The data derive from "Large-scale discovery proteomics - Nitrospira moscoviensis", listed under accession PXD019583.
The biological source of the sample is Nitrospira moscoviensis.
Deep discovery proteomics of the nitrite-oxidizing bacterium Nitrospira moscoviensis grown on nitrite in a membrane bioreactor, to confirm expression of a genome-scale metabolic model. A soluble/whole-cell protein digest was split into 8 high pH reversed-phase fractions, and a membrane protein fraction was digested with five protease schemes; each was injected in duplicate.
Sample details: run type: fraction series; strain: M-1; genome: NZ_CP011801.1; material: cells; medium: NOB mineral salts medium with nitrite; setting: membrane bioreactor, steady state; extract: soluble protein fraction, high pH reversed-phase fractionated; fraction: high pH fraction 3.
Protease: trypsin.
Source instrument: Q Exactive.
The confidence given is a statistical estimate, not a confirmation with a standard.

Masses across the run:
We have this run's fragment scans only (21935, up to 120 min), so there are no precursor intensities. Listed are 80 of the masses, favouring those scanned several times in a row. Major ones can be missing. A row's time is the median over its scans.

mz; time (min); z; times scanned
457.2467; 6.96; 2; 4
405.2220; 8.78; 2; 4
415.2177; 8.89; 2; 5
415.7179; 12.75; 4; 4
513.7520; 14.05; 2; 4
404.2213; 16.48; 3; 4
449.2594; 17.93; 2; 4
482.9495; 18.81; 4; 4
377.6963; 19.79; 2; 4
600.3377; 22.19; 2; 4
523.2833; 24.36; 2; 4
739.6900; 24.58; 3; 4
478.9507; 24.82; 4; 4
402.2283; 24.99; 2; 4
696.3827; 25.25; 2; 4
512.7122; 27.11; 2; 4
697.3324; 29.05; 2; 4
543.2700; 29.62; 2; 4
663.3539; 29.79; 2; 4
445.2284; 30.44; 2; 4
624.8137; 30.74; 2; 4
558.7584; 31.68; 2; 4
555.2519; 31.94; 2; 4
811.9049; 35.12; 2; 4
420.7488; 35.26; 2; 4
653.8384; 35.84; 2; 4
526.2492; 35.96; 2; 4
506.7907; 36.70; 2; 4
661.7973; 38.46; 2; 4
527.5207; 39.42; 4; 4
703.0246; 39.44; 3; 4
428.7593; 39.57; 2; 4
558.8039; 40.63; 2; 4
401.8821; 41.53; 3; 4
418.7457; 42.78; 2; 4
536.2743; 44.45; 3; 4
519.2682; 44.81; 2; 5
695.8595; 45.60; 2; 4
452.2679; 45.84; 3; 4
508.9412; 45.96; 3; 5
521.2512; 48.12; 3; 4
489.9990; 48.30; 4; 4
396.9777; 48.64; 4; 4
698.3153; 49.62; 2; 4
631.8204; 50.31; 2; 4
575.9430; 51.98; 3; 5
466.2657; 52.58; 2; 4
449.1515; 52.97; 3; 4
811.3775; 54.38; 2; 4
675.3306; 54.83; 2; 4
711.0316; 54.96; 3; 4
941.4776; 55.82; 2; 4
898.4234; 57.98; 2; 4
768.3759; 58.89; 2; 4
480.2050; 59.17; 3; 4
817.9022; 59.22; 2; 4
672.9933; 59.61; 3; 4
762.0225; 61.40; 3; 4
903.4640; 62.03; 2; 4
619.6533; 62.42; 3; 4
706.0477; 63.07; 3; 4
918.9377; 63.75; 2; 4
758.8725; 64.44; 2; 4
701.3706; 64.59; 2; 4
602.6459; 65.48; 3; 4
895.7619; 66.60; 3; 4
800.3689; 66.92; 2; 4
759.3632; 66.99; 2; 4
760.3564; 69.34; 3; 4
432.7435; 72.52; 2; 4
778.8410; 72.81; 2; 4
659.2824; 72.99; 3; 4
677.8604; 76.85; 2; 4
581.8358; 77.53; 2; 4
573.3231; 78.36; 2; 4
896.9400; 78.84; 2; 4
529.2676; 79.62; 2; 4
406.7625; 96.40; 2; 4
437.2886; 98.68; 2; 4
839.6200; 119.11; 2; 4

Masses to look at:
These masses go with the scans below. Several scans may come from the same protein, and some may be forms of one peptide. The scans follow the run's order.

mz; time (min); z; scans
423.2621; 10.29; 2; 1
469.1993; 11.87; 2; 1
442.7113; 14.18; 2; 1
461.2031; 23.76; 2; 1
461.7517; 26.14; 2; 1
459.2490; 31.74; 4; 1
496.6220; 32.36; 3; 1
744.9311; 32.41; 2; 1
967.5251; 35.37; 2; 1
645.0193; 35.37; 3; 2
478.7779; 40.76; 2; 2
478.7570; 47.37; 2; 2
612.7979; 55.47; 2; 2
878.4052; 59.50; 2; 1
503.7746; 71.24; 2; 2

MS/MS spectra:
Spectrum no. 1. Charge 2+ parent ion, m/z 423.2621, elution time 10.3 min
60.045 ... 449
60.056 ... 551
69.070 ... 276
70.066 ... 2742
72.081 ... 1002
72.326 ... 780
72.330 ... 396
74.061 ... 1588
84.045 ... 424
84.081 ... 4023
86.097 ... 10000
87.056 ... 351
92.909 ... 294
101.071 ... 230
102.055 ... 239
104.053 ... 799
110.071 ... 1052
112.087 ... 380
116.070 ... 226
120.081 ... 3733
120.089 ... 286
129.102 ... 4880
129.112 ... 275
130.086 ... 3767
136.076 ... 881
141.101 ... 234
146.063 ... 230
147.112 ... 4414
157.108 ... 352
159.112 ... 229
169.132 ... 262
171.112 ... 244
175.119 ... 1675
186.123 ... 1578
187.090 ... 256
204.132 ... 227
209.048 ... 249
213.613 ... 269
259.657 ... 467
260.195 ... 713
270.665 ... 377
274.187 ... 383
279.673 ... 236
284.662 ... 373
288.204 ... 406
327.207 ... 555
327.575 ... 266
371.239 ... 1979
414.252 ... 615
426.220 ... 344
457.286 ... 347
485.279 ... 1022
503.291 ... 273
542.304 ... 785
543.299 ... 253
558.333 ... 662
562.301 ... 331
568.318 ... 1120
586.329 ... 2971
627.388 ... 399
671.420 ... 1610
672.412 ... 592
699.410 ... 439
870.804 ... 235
Peptide candidates:
- RGLSATIK | probable, 95%
Fragment annotation:
86.097	Imm-L/I
129.102	y1-H2O
147.112	y1
84.081	Imm-K-NH3
130.086	y1-NH3
586.329	b6
671.420	a7
74.061	Imm-T
568.318	b6-H2O
485.279	b5
260.195	y2
558.333	a6
414.252	prec-H2O 2+
327.207	b3
60.045	Imm-S
699.410	b7
112.087	Imm-R-NH3
284.662	b6-H2O 2+
457.286	a5
129.112	a1
171.112	int GL

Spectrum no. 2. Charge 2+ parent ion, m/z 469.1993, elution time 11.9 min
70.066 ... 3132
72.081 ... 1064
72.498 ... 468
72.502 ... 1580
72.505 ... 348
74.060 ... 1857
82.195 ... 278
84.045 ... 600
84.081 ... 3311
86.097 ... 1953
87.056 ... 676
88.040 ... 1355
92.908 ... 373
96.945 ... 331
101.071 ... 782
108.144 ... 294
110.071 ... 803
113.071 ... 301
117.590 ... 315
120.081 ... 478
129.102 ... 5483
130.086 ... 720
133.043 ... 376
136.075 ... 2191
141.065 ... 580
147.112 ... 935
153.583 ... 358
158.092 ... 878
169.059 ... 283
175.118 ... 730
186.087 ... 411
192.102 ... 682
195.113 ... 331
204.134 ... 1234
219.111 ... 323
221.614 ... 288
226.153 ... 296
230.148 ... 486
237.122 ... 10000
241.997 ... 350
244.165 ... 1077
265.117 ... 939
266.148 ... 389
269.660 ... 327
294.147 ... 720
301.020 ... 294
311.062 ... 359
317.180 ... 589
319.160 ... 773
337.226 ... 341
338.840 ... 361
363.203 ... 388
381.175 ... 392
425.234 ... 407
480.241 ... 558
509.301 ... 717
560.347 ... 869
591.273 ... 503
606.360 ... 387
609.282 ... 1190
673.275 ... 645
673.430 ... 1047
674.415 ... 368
Peptide candidates:
- TYEYSM(ox)K | probable, 95%
Fragment annotation:
237.122	a2
129.102	y1-H2O
84.081	Imm-K-NH3
136.075	Imm-Y
74.060	a1
609.282	y5-CH4SO
265.117	b2
147.112	y1
130.086	y1-NH3
294.147	y2
84.045	Imm-E-H2O
317.180	y3-CH4SO
480.241	y4-CH4SO
230.148	y2-CH4SO
381.175	y3

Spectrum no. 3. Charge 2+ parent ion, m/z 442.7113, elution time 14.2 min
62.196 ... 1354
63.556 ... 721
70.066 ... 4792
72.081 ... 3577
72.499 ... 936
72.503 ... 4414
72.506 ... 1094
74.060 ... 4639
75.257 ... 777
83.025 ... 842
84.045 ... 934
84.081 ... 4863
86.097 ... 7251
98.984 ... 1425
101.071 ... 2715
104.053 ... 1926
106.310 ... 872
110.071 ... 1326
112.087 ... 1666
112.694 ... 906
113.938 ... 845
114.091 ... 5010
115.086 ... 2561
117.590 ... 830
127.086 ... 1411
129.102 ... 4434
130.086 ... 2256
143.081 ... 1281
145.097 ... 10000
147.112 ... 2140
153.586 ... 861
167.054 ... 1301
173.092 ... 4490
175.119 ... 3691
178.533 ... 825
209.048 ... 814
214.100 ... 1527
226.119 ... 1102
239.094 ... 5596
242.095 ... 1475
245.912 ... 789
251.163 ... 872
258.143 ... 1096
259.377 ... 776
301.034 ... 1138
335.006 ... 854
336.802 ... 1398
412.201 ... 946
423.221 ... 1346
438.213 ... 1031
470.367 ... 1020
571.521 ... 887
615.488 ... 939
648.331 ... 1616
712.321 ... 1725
Peptide candidates:
- TAAAM(ox)FEK | probable, 90%
Fragment annotation:
145.097	a2
84.081	Imm-K-NH3
74.060	a1
173.092	b2
129.102	y1-H2O
130.086	y1-NH3
147.112	y1
104.053	Imm-M
712.321	y6
648.331	y6-CH4SO
423.221	y3
226.119	b3-H2O
258.143	y2-H2O
84.045	Imm-E-H2O

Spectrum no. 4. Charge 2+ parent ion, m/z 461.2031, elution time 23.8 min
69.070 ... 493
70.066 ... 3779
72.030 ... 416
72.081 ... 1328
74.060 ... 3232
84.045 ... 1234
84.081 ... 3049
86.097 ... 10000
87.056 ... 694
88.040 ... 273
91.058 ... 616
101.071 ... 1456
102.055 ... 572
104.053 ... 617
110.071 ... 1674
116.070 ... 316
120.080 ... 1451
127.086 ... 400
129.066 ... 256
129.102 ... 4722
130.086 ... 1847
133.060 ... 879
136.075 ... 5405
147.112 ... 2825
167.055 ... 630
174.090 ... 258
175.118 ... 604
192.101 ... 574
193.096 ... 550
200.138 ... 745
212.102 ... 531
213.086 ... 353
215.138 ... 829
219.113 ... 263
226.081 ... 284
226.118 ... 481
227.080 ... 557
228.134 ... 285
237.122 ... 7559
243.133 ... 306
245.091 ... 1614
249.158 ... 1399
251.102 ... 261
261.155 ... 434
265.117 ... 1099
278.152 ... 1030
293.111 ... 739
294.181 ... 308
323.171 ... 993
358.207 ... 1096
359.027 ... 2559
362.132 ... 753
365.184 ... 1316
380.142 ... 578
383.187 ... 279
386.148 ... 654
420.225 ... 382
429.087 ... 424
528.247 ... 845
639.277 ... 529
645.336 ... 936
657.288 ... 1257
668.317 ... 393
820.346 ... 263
Relative to scan 2, this peptide measures about 15.99 Da lighter. The peaks in common include that scan's b2 and y1. Moved by the same mass: scan 2's y2 to 278.152, y3 to 365.184.
Peptide candidates:
- TYEYSMK | secure, 99%
Fragment annotation:
237.122	a2
136.075	Imm-Y
129.102	y1-H2O
74.060	a1
84.081	Imm-K-NH3
147.112	y1
130.086	y1-NH3
365.184	y3
657.288	y5
84.045	Imm-E-H2O
265.117	b2
278.152	y2
528.247	y4
362.132	int EYS-H2O
104.053	Imm-M
380.142	int EYS
102.055	Imm-E
639.277	y5-H2O
820.346	y6

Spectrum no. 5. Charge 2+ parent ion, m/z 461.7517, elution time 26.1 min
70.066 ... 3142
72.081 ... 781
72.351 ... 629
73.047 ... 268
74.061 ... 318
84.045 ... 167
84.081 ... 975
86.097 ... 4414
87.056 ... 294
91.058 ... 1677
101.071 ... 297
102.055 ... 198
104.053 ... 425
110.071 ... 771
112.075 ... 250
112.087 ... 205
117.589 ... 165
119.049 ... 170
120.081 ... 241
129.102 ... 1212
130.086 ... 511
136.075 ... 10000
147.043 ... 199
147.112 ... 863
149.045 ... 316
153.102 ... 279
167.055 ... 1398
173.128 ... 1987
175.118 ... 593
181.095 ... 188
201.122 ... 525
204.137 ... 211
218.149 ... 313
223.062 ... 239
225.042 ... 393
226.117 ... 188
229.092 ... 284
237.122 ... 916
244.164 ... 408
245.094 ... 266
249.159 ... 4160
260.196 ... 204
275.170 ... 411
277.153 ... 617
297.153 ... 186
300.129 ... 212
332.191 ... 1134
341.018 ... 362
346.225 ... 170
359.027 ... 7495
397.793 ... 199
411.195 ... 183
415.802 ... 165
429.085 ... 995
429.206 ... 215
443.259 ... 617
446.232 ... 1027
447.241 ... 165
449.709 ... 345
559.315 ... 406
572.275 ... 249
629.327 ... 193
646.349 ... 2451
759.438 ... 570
Peptide candidates:
- YLSLNGGAK | secure, 99%
Fragment annotation:
136.075	Imm-Y
86.097	Imm-L/I
249.159	a2
646.349	y7
129.102	y1-H2O
332.191	y4
446.232	y5
84.081	Imm-K-NH3
147.112	y1
277.153	b2
759.438	y8
201.122	y2-NH3
130.086	y1-NH3
275.170	y3
559.315	y6
218.149	y2
87.056	Imm-N
229.092	int NGG
429.206	y5-NH3
300.129	int NGGA
629.327	y7-NH3

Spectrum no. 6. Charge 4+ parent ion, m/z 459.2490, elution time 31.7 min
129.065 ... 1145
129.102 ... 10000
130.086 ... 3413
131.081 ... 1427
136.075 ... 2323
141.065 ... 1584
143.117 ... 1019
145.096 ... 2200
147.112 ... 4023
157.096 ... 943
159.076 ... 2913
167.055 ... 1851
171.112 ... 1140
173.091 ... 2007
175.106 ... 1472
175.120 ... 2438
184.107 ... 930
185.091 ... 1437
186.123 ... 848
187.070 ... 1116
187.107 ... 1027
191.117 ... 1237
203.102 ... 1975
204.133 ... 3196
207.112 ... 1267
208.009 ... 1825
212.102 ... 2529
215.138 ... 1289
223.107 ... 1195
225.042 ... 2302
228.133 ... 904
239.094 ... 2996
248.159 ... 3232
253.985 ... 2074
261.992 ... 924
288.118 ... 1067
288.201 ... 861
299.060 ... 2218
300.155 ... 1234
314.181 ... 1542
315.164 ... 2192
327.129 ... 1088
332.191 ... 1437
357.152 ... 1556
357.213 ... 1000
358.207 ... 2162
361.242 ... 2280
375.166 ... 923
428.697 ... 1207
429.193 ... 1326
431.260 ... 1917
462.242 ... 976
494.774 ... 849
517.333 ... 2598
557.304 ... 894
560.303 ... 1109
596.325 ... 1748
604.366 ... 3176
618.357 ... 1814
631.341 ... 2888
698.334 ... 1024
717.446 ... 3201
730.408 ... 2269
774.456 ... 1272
Peptide candidates:
- AGTADVKPGHGIVAEVQGK | secure, 99%
Fragment annotation:
129.102	y1-H2O
147.112	y1
130.086	y1-NH3
204.133	y2
631.341	y6
212.102	b3-H2O
730.408	y7
315.164	y3-NH3
431.260	y4
596.325	y12 2+
314.181	y3-H2O
332.191	y3
300.155	int VAE
129.065	b2
560.303	y5
288.118	int TAD
187.107	y2-NH3
462.242	int PGHGI
186.123	y2-H2O

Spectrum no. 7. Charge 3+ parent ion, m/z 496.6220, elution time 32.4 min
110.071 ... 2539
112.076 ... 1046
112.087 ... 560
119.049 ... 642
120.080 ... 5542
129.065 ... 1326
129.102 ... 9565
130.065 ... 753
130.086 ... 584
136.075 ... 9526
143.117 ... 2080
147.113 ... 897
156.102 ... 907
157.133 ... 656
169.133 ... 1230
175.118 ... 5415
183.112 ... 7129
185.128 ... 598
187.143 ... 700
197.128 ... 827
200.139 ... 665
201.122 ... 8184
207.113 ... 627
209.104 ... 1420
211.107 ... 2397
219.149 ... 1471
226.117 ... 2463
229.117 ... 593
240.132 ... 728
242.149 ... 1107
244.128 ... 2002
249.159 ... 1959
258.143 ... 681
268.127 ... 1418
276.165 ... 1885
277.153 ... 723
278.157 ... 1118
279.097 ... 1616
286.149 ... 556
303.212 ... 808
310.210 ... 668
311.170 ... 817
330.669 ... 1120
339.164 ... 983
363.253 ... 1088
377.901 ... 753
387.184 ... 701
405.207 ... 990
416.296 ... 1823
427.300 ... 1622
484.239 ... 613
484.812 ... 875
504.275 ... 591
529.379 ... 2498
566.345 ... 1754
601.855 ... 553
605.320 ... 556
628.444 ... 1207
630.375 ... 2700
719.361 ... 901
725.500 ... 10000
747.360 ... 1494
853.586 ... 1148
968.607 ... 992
Peptide candidates:
- EVGAYDKPVLLKR | secure, 99%
Fragment annotation:
725.500	y6
136.075	Imm-Y
201.122	a2
175.118	y1
630.375	y11 2+
529.379	y4
211.107	b2-H2O
244.128	int DK
416.296	y3
566.345	y9 2+
427.300	y7 2+
279.097	int YD
268.127	b3-H2O
129.065	int GA
169.133	int PV-CO
628.444	y5
853.586	y7
363.253	y6 2+
339.164	b4-H2O
484.812	y8 2+
197.128	int PV
303.212	y2
258.143	a3
310.210	int PVL
200.139	y3-NH3 2+
229.117	b2
112.087	Imm-R-NH3

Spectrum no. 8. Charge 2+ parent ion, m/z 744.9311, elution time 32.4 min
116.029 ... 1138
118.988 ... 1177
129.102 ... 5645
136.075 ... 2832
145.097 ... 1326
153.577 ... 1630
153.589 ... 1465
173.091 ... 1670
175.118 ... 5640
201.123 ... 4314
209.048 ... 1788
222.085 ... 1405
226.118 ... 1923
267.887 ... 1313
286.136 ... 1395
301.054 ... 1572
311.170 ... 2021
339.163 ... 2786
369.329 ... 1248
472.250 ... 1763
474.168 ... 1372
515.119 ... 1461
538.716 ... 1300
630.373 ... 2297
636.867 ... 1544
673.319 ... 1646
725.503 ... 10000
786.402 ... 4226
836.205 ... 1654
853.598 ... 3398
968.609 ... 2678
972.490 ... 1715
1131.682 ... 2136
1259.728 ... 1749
Peptide candidates:
- EVGAYDKPVLLKR with an M+1 precursor | secure, 99%
Fragment annotation:
725.503	y6
175.118	y1
201.123	a2
853.598	y7
136.075	Imm-Y
339.163	b4-H2O
968.609	y8
630.373	y11 2+
1131.682	y9
1259.728	y11
286.136	b3

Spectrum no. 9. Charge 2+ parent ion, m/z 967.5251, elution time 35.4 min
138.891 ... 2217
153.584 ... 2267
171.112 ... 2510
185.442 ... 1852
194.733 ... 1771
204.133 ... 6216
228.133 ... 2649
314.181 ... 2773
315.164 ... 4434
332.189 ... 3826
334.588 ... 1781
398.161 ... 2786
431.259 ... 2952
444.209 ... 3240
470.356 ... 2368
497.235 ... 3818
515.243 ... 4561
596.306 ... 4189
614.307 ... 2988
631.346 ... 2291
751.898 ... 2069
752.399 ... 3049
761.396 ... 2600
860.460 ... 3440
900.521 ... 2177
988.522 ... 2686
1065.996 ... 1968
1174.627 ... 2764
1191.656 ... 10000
Peptide candidates:
- VAGTADVKPGHGIVAEVQGK with an M+1 precursor | secure, 99%
Fragment annotation:
204.133	y2
515.243	b6
315.164	y3-NH3
596.306	b7-H2O
332.189	y3
497.235	b6-H2O
752.399	b16 2+ iso1
614.307	b7
431.259	y4
314.181	y3-H2O
1174.627	y12-NH3
228.133	b3
171.112	b2
751.898	b16 2+

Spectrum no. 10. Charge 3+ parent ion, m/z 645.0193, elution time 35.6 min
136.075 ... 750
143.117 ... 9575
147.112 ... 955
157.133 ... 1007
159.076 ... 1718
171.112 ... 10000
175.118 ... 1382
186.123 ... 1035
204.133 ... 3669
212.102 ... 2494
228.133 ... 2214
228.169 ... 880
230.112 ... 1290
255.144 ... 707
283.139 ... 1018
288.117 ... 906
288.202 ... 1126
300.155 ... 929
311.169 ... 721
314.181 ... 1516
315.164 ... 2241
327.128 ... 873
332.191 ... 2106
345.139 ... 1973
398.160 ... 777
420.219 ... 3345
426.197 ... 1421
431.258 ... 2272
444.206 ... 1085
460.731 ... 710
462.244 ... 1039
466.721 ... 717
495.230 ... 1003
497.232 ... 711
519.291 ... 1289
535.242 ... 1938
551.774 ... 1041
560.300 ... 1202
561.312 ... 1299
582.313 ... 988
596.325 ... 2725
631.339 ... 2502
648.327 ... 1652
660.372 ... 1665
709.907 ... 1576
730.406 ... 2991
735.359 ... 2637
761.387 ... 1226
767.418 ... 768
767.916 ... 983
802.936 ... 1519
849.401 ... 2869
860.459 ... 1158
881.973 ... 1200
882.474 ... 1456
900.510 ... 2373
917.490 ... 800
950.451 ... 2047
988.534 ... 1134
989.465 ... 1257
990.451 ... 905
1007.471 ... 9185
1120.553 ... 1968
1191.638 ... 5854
Against scan 6, the neutral mass is about 99.07 Da heavier. The peaks in common include that scan's y1, y2, y3, y4, y5, y6, y7 and y12 2+. Moved by the same mass: that scan's b2 to 228.133 (b3 here).
Peptide candidates:
- VAGTADVKPGHGIVAEVQGK | secure, 99%
Fragment annotation:
171.112	b2
143.117	a2
1191.638	y12
204.133	y2
730.406	y7
596.325	y12 2+
631.339	y6
212.102	int AGT-H2O
900.510	y9
431.258	y4
315.164	y3-NH3
228.133	b3
332.191	y3
345.139	int GTAD
159.076	int GT
660.372	y13 2+
709.907	y14 2+
802.936	y16 2+
314.181	y3-H2O
882.474	y18 2+ iso1
561.312	int PGHGIV
230.112	int AGT
519.291	y10 2+
560.300	y5
881.973	y18 2+
462.244	int PGHGI
186.123	y2-H2O
767.916	y15 2+ iso1
147.112	y1
300.155	int VAE
288.117	int TAD
228.169	int VK
917.490	y19 2+
767.418	y15 2+
311.169	b4-H2O
497.232	b6-H2O

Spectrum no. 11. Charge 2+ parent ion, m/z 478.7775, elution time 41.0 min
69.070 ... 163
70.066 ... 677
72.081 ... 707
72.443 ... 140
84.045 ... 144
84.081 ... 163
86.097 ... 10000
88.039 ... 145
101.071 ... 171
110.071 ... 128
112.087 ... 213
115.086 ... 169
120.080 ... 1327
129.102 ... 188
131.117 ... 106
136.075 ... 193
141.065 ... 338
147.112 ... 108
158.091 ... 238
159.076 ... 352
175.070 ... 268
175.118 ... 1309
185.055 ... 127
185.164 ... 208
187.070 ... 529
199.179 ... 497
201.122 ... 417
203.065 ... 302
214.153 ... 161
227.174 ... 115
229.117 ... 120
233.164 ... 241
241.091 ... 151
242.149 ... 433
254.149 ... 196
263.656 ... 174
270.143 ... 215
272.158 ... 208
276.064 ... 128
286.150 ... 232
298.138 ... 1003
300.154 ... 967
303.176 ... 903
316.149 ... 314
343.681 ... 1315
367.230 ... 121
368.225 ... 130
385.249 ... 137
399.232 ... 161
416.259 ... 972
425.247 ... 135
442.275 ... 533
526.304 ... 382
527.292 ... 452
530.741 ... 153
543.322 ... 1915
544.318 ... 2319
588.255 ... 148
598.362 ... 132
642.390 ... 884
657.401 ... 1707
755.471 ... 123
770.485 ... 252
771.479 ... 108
Peptide candidates:
- ADIIQIGAR | secure, 99%
Fragment annotation:
86.097	Imm-L/I
544.318	y5
657.401	y6
175.118	y1
416.259	y4
300.154	b3
303.176	y3
187.070	b2
199.179	int II-CO
527.292	y5-NH3
242.149	int IQ
201.122	int DI-CO
159.076	a2
770.485	y7
158.091	y1-NH3
286.150	y3-NH3
112.087	Imm-R-NH3
272.158	a3
101.071	Imm-Q
214.153	int IQ-CO
399.232	y4-NH3
88.039	Imm-D
84.045	Imm-Q-NH3
229.117	int DI
227.174	int II

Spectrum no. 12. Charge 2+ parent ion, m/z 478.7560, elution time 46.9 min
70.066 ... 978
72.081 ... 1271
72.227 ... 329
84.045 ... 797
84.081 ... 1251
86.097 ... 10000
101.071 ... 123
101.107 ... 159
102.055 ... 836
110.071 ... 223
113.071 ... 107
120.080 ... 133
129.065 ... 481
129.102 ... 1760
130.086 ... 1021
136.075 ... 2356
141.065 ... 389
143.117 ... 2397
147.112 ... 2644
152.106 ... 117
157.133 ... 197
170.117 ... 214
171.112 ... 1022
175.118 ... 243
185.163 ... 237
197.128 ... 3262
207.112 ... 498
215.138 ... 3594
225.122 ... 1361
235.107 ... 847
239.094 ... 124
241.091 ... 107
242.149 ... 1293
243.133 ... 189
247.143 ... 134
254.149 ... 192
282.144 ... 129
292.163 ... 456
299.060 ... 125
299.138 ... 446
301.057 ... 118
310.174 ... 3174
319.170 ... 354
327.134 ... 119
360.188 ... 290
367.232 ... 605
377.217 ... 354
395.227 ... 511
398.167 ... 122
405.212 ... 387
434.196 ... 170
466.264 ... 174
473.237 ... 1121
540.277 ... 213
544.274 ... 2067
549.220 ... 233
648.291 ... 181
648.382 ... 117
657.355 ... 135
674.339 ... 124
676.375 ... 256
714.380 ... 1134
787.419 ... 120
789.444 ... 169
Peptide candidates:
- ELGLAYYK | secure, 99%
Fragment annotation:
86.097	Imm-L/I
215.138	a2
310.174	y2
147.112	y1
143.117	int LG-CO
136.075	Imm-Y
544.274	y4
129.102	y1-H2O
225.122	b2-H2O
242.149	int GLA
84.081	Imm-K-NH3
714.380	y6
473.237	y3
171.112	int LG
130.086	y1-NH3
235.107	int AY
102.055	a1
84.045	Imm-E-H2O
395.227	b4-H2O
207.112	int AY-CO
292.163	y2-H2O
299.138	int YY-CO
405.212	int GLAY
243.133	b2
466.264	b5-H2O
101.107	Imm-K
657.355	y5
282.144	b3-H2O
398.167	int AYY
327.134	int YY

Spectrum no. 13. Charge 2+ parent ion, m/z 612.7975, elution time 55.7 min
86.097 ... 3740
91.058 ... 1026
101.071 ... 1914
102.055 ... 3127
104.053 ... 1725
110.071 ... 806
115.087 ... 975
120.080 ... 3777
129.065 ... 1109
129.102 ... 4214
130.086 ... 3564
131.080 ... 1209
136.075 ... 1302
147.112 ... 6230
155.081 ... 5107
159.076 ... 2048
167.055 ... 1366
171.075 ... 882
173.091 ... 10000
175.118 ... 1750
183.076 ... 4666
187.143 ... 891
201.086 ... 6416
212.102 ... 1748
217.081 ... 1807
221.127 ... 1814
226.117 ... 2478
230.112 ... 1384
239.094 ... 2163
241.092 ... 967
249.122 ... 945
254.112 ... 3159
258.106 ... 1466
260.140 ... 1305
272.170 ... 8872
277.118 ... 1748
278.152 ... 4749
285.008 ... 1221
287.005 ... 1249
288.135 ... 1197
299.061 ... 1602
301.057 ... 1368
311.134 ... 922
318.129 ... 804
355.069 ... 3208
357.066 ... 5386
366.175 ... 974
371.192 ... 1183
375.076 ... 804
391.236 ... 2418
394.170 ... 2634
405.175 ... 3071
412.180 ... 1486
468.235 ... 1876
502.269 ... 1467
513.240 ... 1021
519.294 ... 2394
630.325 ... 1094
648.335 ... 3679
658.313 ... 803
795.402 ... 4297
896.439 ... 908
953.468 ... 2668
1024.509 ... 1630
Peptide candidates:
- EAAGTFEQLMK | secure, 99%
Fragment annotation:
173.091	a2
201.086	b2
147.112	y1
278.152	y2
183.076	b2-H2O
795.402	y6
129.102	y1-H2O
120.080	Imm-F
86.097	Imm-L/I
648.335	y5
130.086	y1-NH3
254.112	b3-H2O
102.055	a1
405.175	int FEQ
953.468	y8
391.236	y3
519.294	y4
159.076	int GT
101.071	Imm-Q
468.235	y8-H2O 2+
221.127	int TF-CO
212.102	int AGT-H2O
277.118	int FE
104.053	Imm-M
1024.509	y9
412.180	b5-H2O
502.269	y4-NH3
258.106	int EQ
230.112	int AGT
260.140	y2-H2O
131.080	int GT-CO
371.192	int EQL
129.065	int AG
630.325	y5-H2O
249.122	int TF
311.134	b4-H2O

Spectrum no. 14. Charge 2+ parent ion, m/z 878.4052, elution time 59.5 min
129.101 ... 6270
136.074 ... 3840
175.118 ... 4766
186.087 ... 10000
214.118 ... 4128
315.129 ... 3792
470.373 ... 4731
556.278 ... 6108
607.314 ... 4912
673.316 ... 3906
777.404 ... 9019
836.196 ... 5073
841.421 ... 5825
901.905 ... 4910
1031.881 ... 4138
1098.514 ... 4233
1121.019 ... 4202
Peptide candidates:
- ANESEADVVGLDYM(ox)VK | probable, 90%
Fragment annotation:
186.087	b2
129.101	y1-H2O
556.278	y4
841.421	y7
136.074	Imm-Y
315.129	b3

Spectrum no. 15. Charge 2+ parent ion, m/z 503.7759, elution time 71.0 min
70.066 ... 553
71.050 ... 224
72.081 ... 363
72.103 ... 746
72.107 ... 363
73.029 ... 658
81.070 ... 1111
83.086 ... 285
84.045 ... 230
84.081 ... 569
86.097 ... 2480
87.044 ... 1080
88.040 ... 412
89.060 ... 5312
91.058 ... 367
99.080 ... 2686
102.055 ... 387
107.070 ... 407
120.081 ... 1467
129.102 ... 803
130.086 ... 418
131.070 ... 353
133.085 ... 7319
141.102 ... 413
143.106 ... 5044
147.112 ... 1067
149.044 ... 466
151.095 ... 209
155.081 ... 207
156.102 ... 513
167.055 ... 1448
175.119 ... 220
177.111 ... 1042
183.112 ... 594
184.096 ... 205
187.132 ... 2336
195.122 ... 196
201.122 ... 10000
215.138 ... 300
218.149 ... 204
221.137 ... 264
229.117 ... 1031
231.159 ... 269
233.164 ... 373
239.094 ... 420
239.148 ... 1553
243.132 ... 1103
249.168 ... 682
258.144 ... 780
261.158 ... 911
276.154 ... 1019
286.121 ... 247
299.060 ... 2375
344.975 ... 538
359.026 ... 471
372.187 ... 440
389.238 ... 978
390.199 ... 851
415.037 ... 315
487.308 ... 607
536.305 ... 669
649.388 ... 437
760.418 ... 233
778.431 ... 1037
Peptide candidates:
- DIELFLEK | secure, 99%
Fragment annotation:
201.122	a2
86.097	Imm-L/I
120.081	Imm-F
147.112	y1
778.431	y6
229.117	b2
276.154	y2
389.238	y3
390.199	int ELF
129.102	y1-H2O
258.144	y2-H2O
536.305	y4
84.081	Imm-K-NH3
372.187	int ELF-H2O
649.388	y5
130.086	y1-NH3
88.040	a1
102.055	Imm-E
760.418	y6-H2O
84.045	Imm-E-H2O

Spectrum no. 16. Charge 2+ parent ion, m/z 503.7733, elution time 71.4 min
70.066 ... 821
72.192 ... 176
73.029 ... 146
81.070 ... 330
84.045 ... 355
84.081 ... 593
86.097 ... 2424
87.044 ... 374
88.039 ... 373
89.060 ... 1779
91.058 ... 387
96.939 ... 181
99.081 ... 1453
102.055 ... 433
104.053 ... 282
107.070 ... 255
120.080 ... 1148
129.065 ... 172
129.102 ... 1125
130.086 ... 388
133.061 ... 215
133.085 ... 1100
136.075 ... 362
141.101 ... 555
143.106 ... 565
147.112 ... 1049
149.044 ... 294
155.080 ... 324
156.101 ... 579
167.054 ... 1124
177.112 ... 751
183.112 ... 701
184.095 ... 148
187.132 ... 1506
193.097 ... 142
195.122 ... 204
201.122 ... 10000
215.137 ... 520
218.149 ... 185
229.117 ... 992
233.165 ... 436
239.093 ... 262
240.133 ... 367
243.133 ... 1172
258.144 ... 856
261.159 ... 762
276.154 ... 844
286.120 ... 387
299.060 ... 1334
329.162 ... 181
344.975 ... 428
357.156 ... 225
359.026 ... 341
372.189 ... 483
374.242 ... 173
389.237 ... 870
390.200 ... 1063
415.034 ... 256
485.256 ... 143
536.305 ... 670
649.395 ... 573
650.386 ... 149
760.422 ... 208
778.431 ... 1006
The same precursor as scan 15 and at about the same time. Shared peaks include that scan's b2, y1, y2, y3, y4, y5 and y6.
Peptide candidates:
- DIELFLEK | secure, 99%
Fragment annotation:
201.122	a2
86.097	Imm-L/I
243.133	int IE
120.080	Imm-F
129.102	y1-H2O
390.200	int ELF
147.112	y1
778.431	y6
229.117	b2
389.237	y3
258.144	y2-H2O
276.154	y2
261.159	int LF
536.305	y4
84.081	Imm-K-NH3
649.395	y5
215.137	int IE-CO
372.189	int ELF-H2O
233.165	int LF-CO
102.055	Imm-E
130.086	y1-NH3
88.039	a1
84.045	Imm-E-H2O
760.422	y6-H2O
374.242	int LFL

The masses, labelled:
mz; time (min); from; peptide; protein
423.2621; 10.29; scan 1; RGLSATIK; aroF
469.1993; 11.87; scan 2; TYEYSM(ox)K; Peptidase M48 domain-containing protein (A0A0K2G986)
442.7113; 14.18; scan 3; TAAAM(ox)FEK; Peptidase M48 domain-containing protein (A0A0K2G986)
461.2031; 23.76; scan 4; TYEYSMK; Peptidase M48 domain-containing protein (A0A0K2G986)
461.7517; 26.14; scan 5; YLSLNGGAK; Peptidase M48 domain-containing protein (A0A0K2G986)
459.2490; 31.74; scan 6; AGTADVKPGHGIVAEVQGK; Dioxygenase, ferredoxin subunit (A0A0K2GC00)
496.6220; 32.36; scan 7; EVGAYDKPVLLKR; aroF
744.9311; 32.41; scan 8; EVGAYDKPVLLKR with an M+1 precursor; aroF
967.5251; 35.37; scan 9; VAGTADVKPGHGIVAEVQGK with an M+1 precursor; Dioxygenase, ferredoxin subunit (A0A0K2GC00)
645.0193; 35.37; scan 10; VAGTADVKPGHGIVAEVQGK; Dioxygenase, ferredoxin subunit (A0A0K2GC00)
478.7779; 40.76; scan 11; ADIIQIGAR; aroF
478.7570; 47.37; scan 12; ELGLAYYK; Peptidase M48 domain-containing protein (A0A0K2G986)
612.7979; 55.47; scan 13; EAAGTFEQLMK; Peptidase M48 domain-containing protein (A0A0K2G986)
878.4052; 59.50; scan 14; ANESEADVVGLDYM(ox)VK; Peptidase M48 domain-containing protein (A0A0K2G986)
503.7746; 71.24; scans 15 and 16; DIELFLEK; aroF

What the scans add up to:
- Scans 1, 7, 8, 11, 15 and 16: 4 peptides of Phospho-2-dehydro-3-deoxyheptonate aldolase (aroF, A0A0K2G860). These scans cover residues 170-186 and 196-215 of its 337 residues.
- Scans 2, 3, 4, 5, 12, 13 and 14: 6 peptides of Peptidase M48 domain-containing protein (NITMOv2_1069, A0A0K2G986). These scans cover residues 198-204, 213-228, 235-245, 318-325, 376-383 and 397-405 of its 420 residues.
- Scans 6, 9 and 10: 2 peptides of Dioxygenase, ferredoxin subunit (NITMOv2_2064, A0A0K2GC00). These scans cover residues 7-26 of its 101 residues.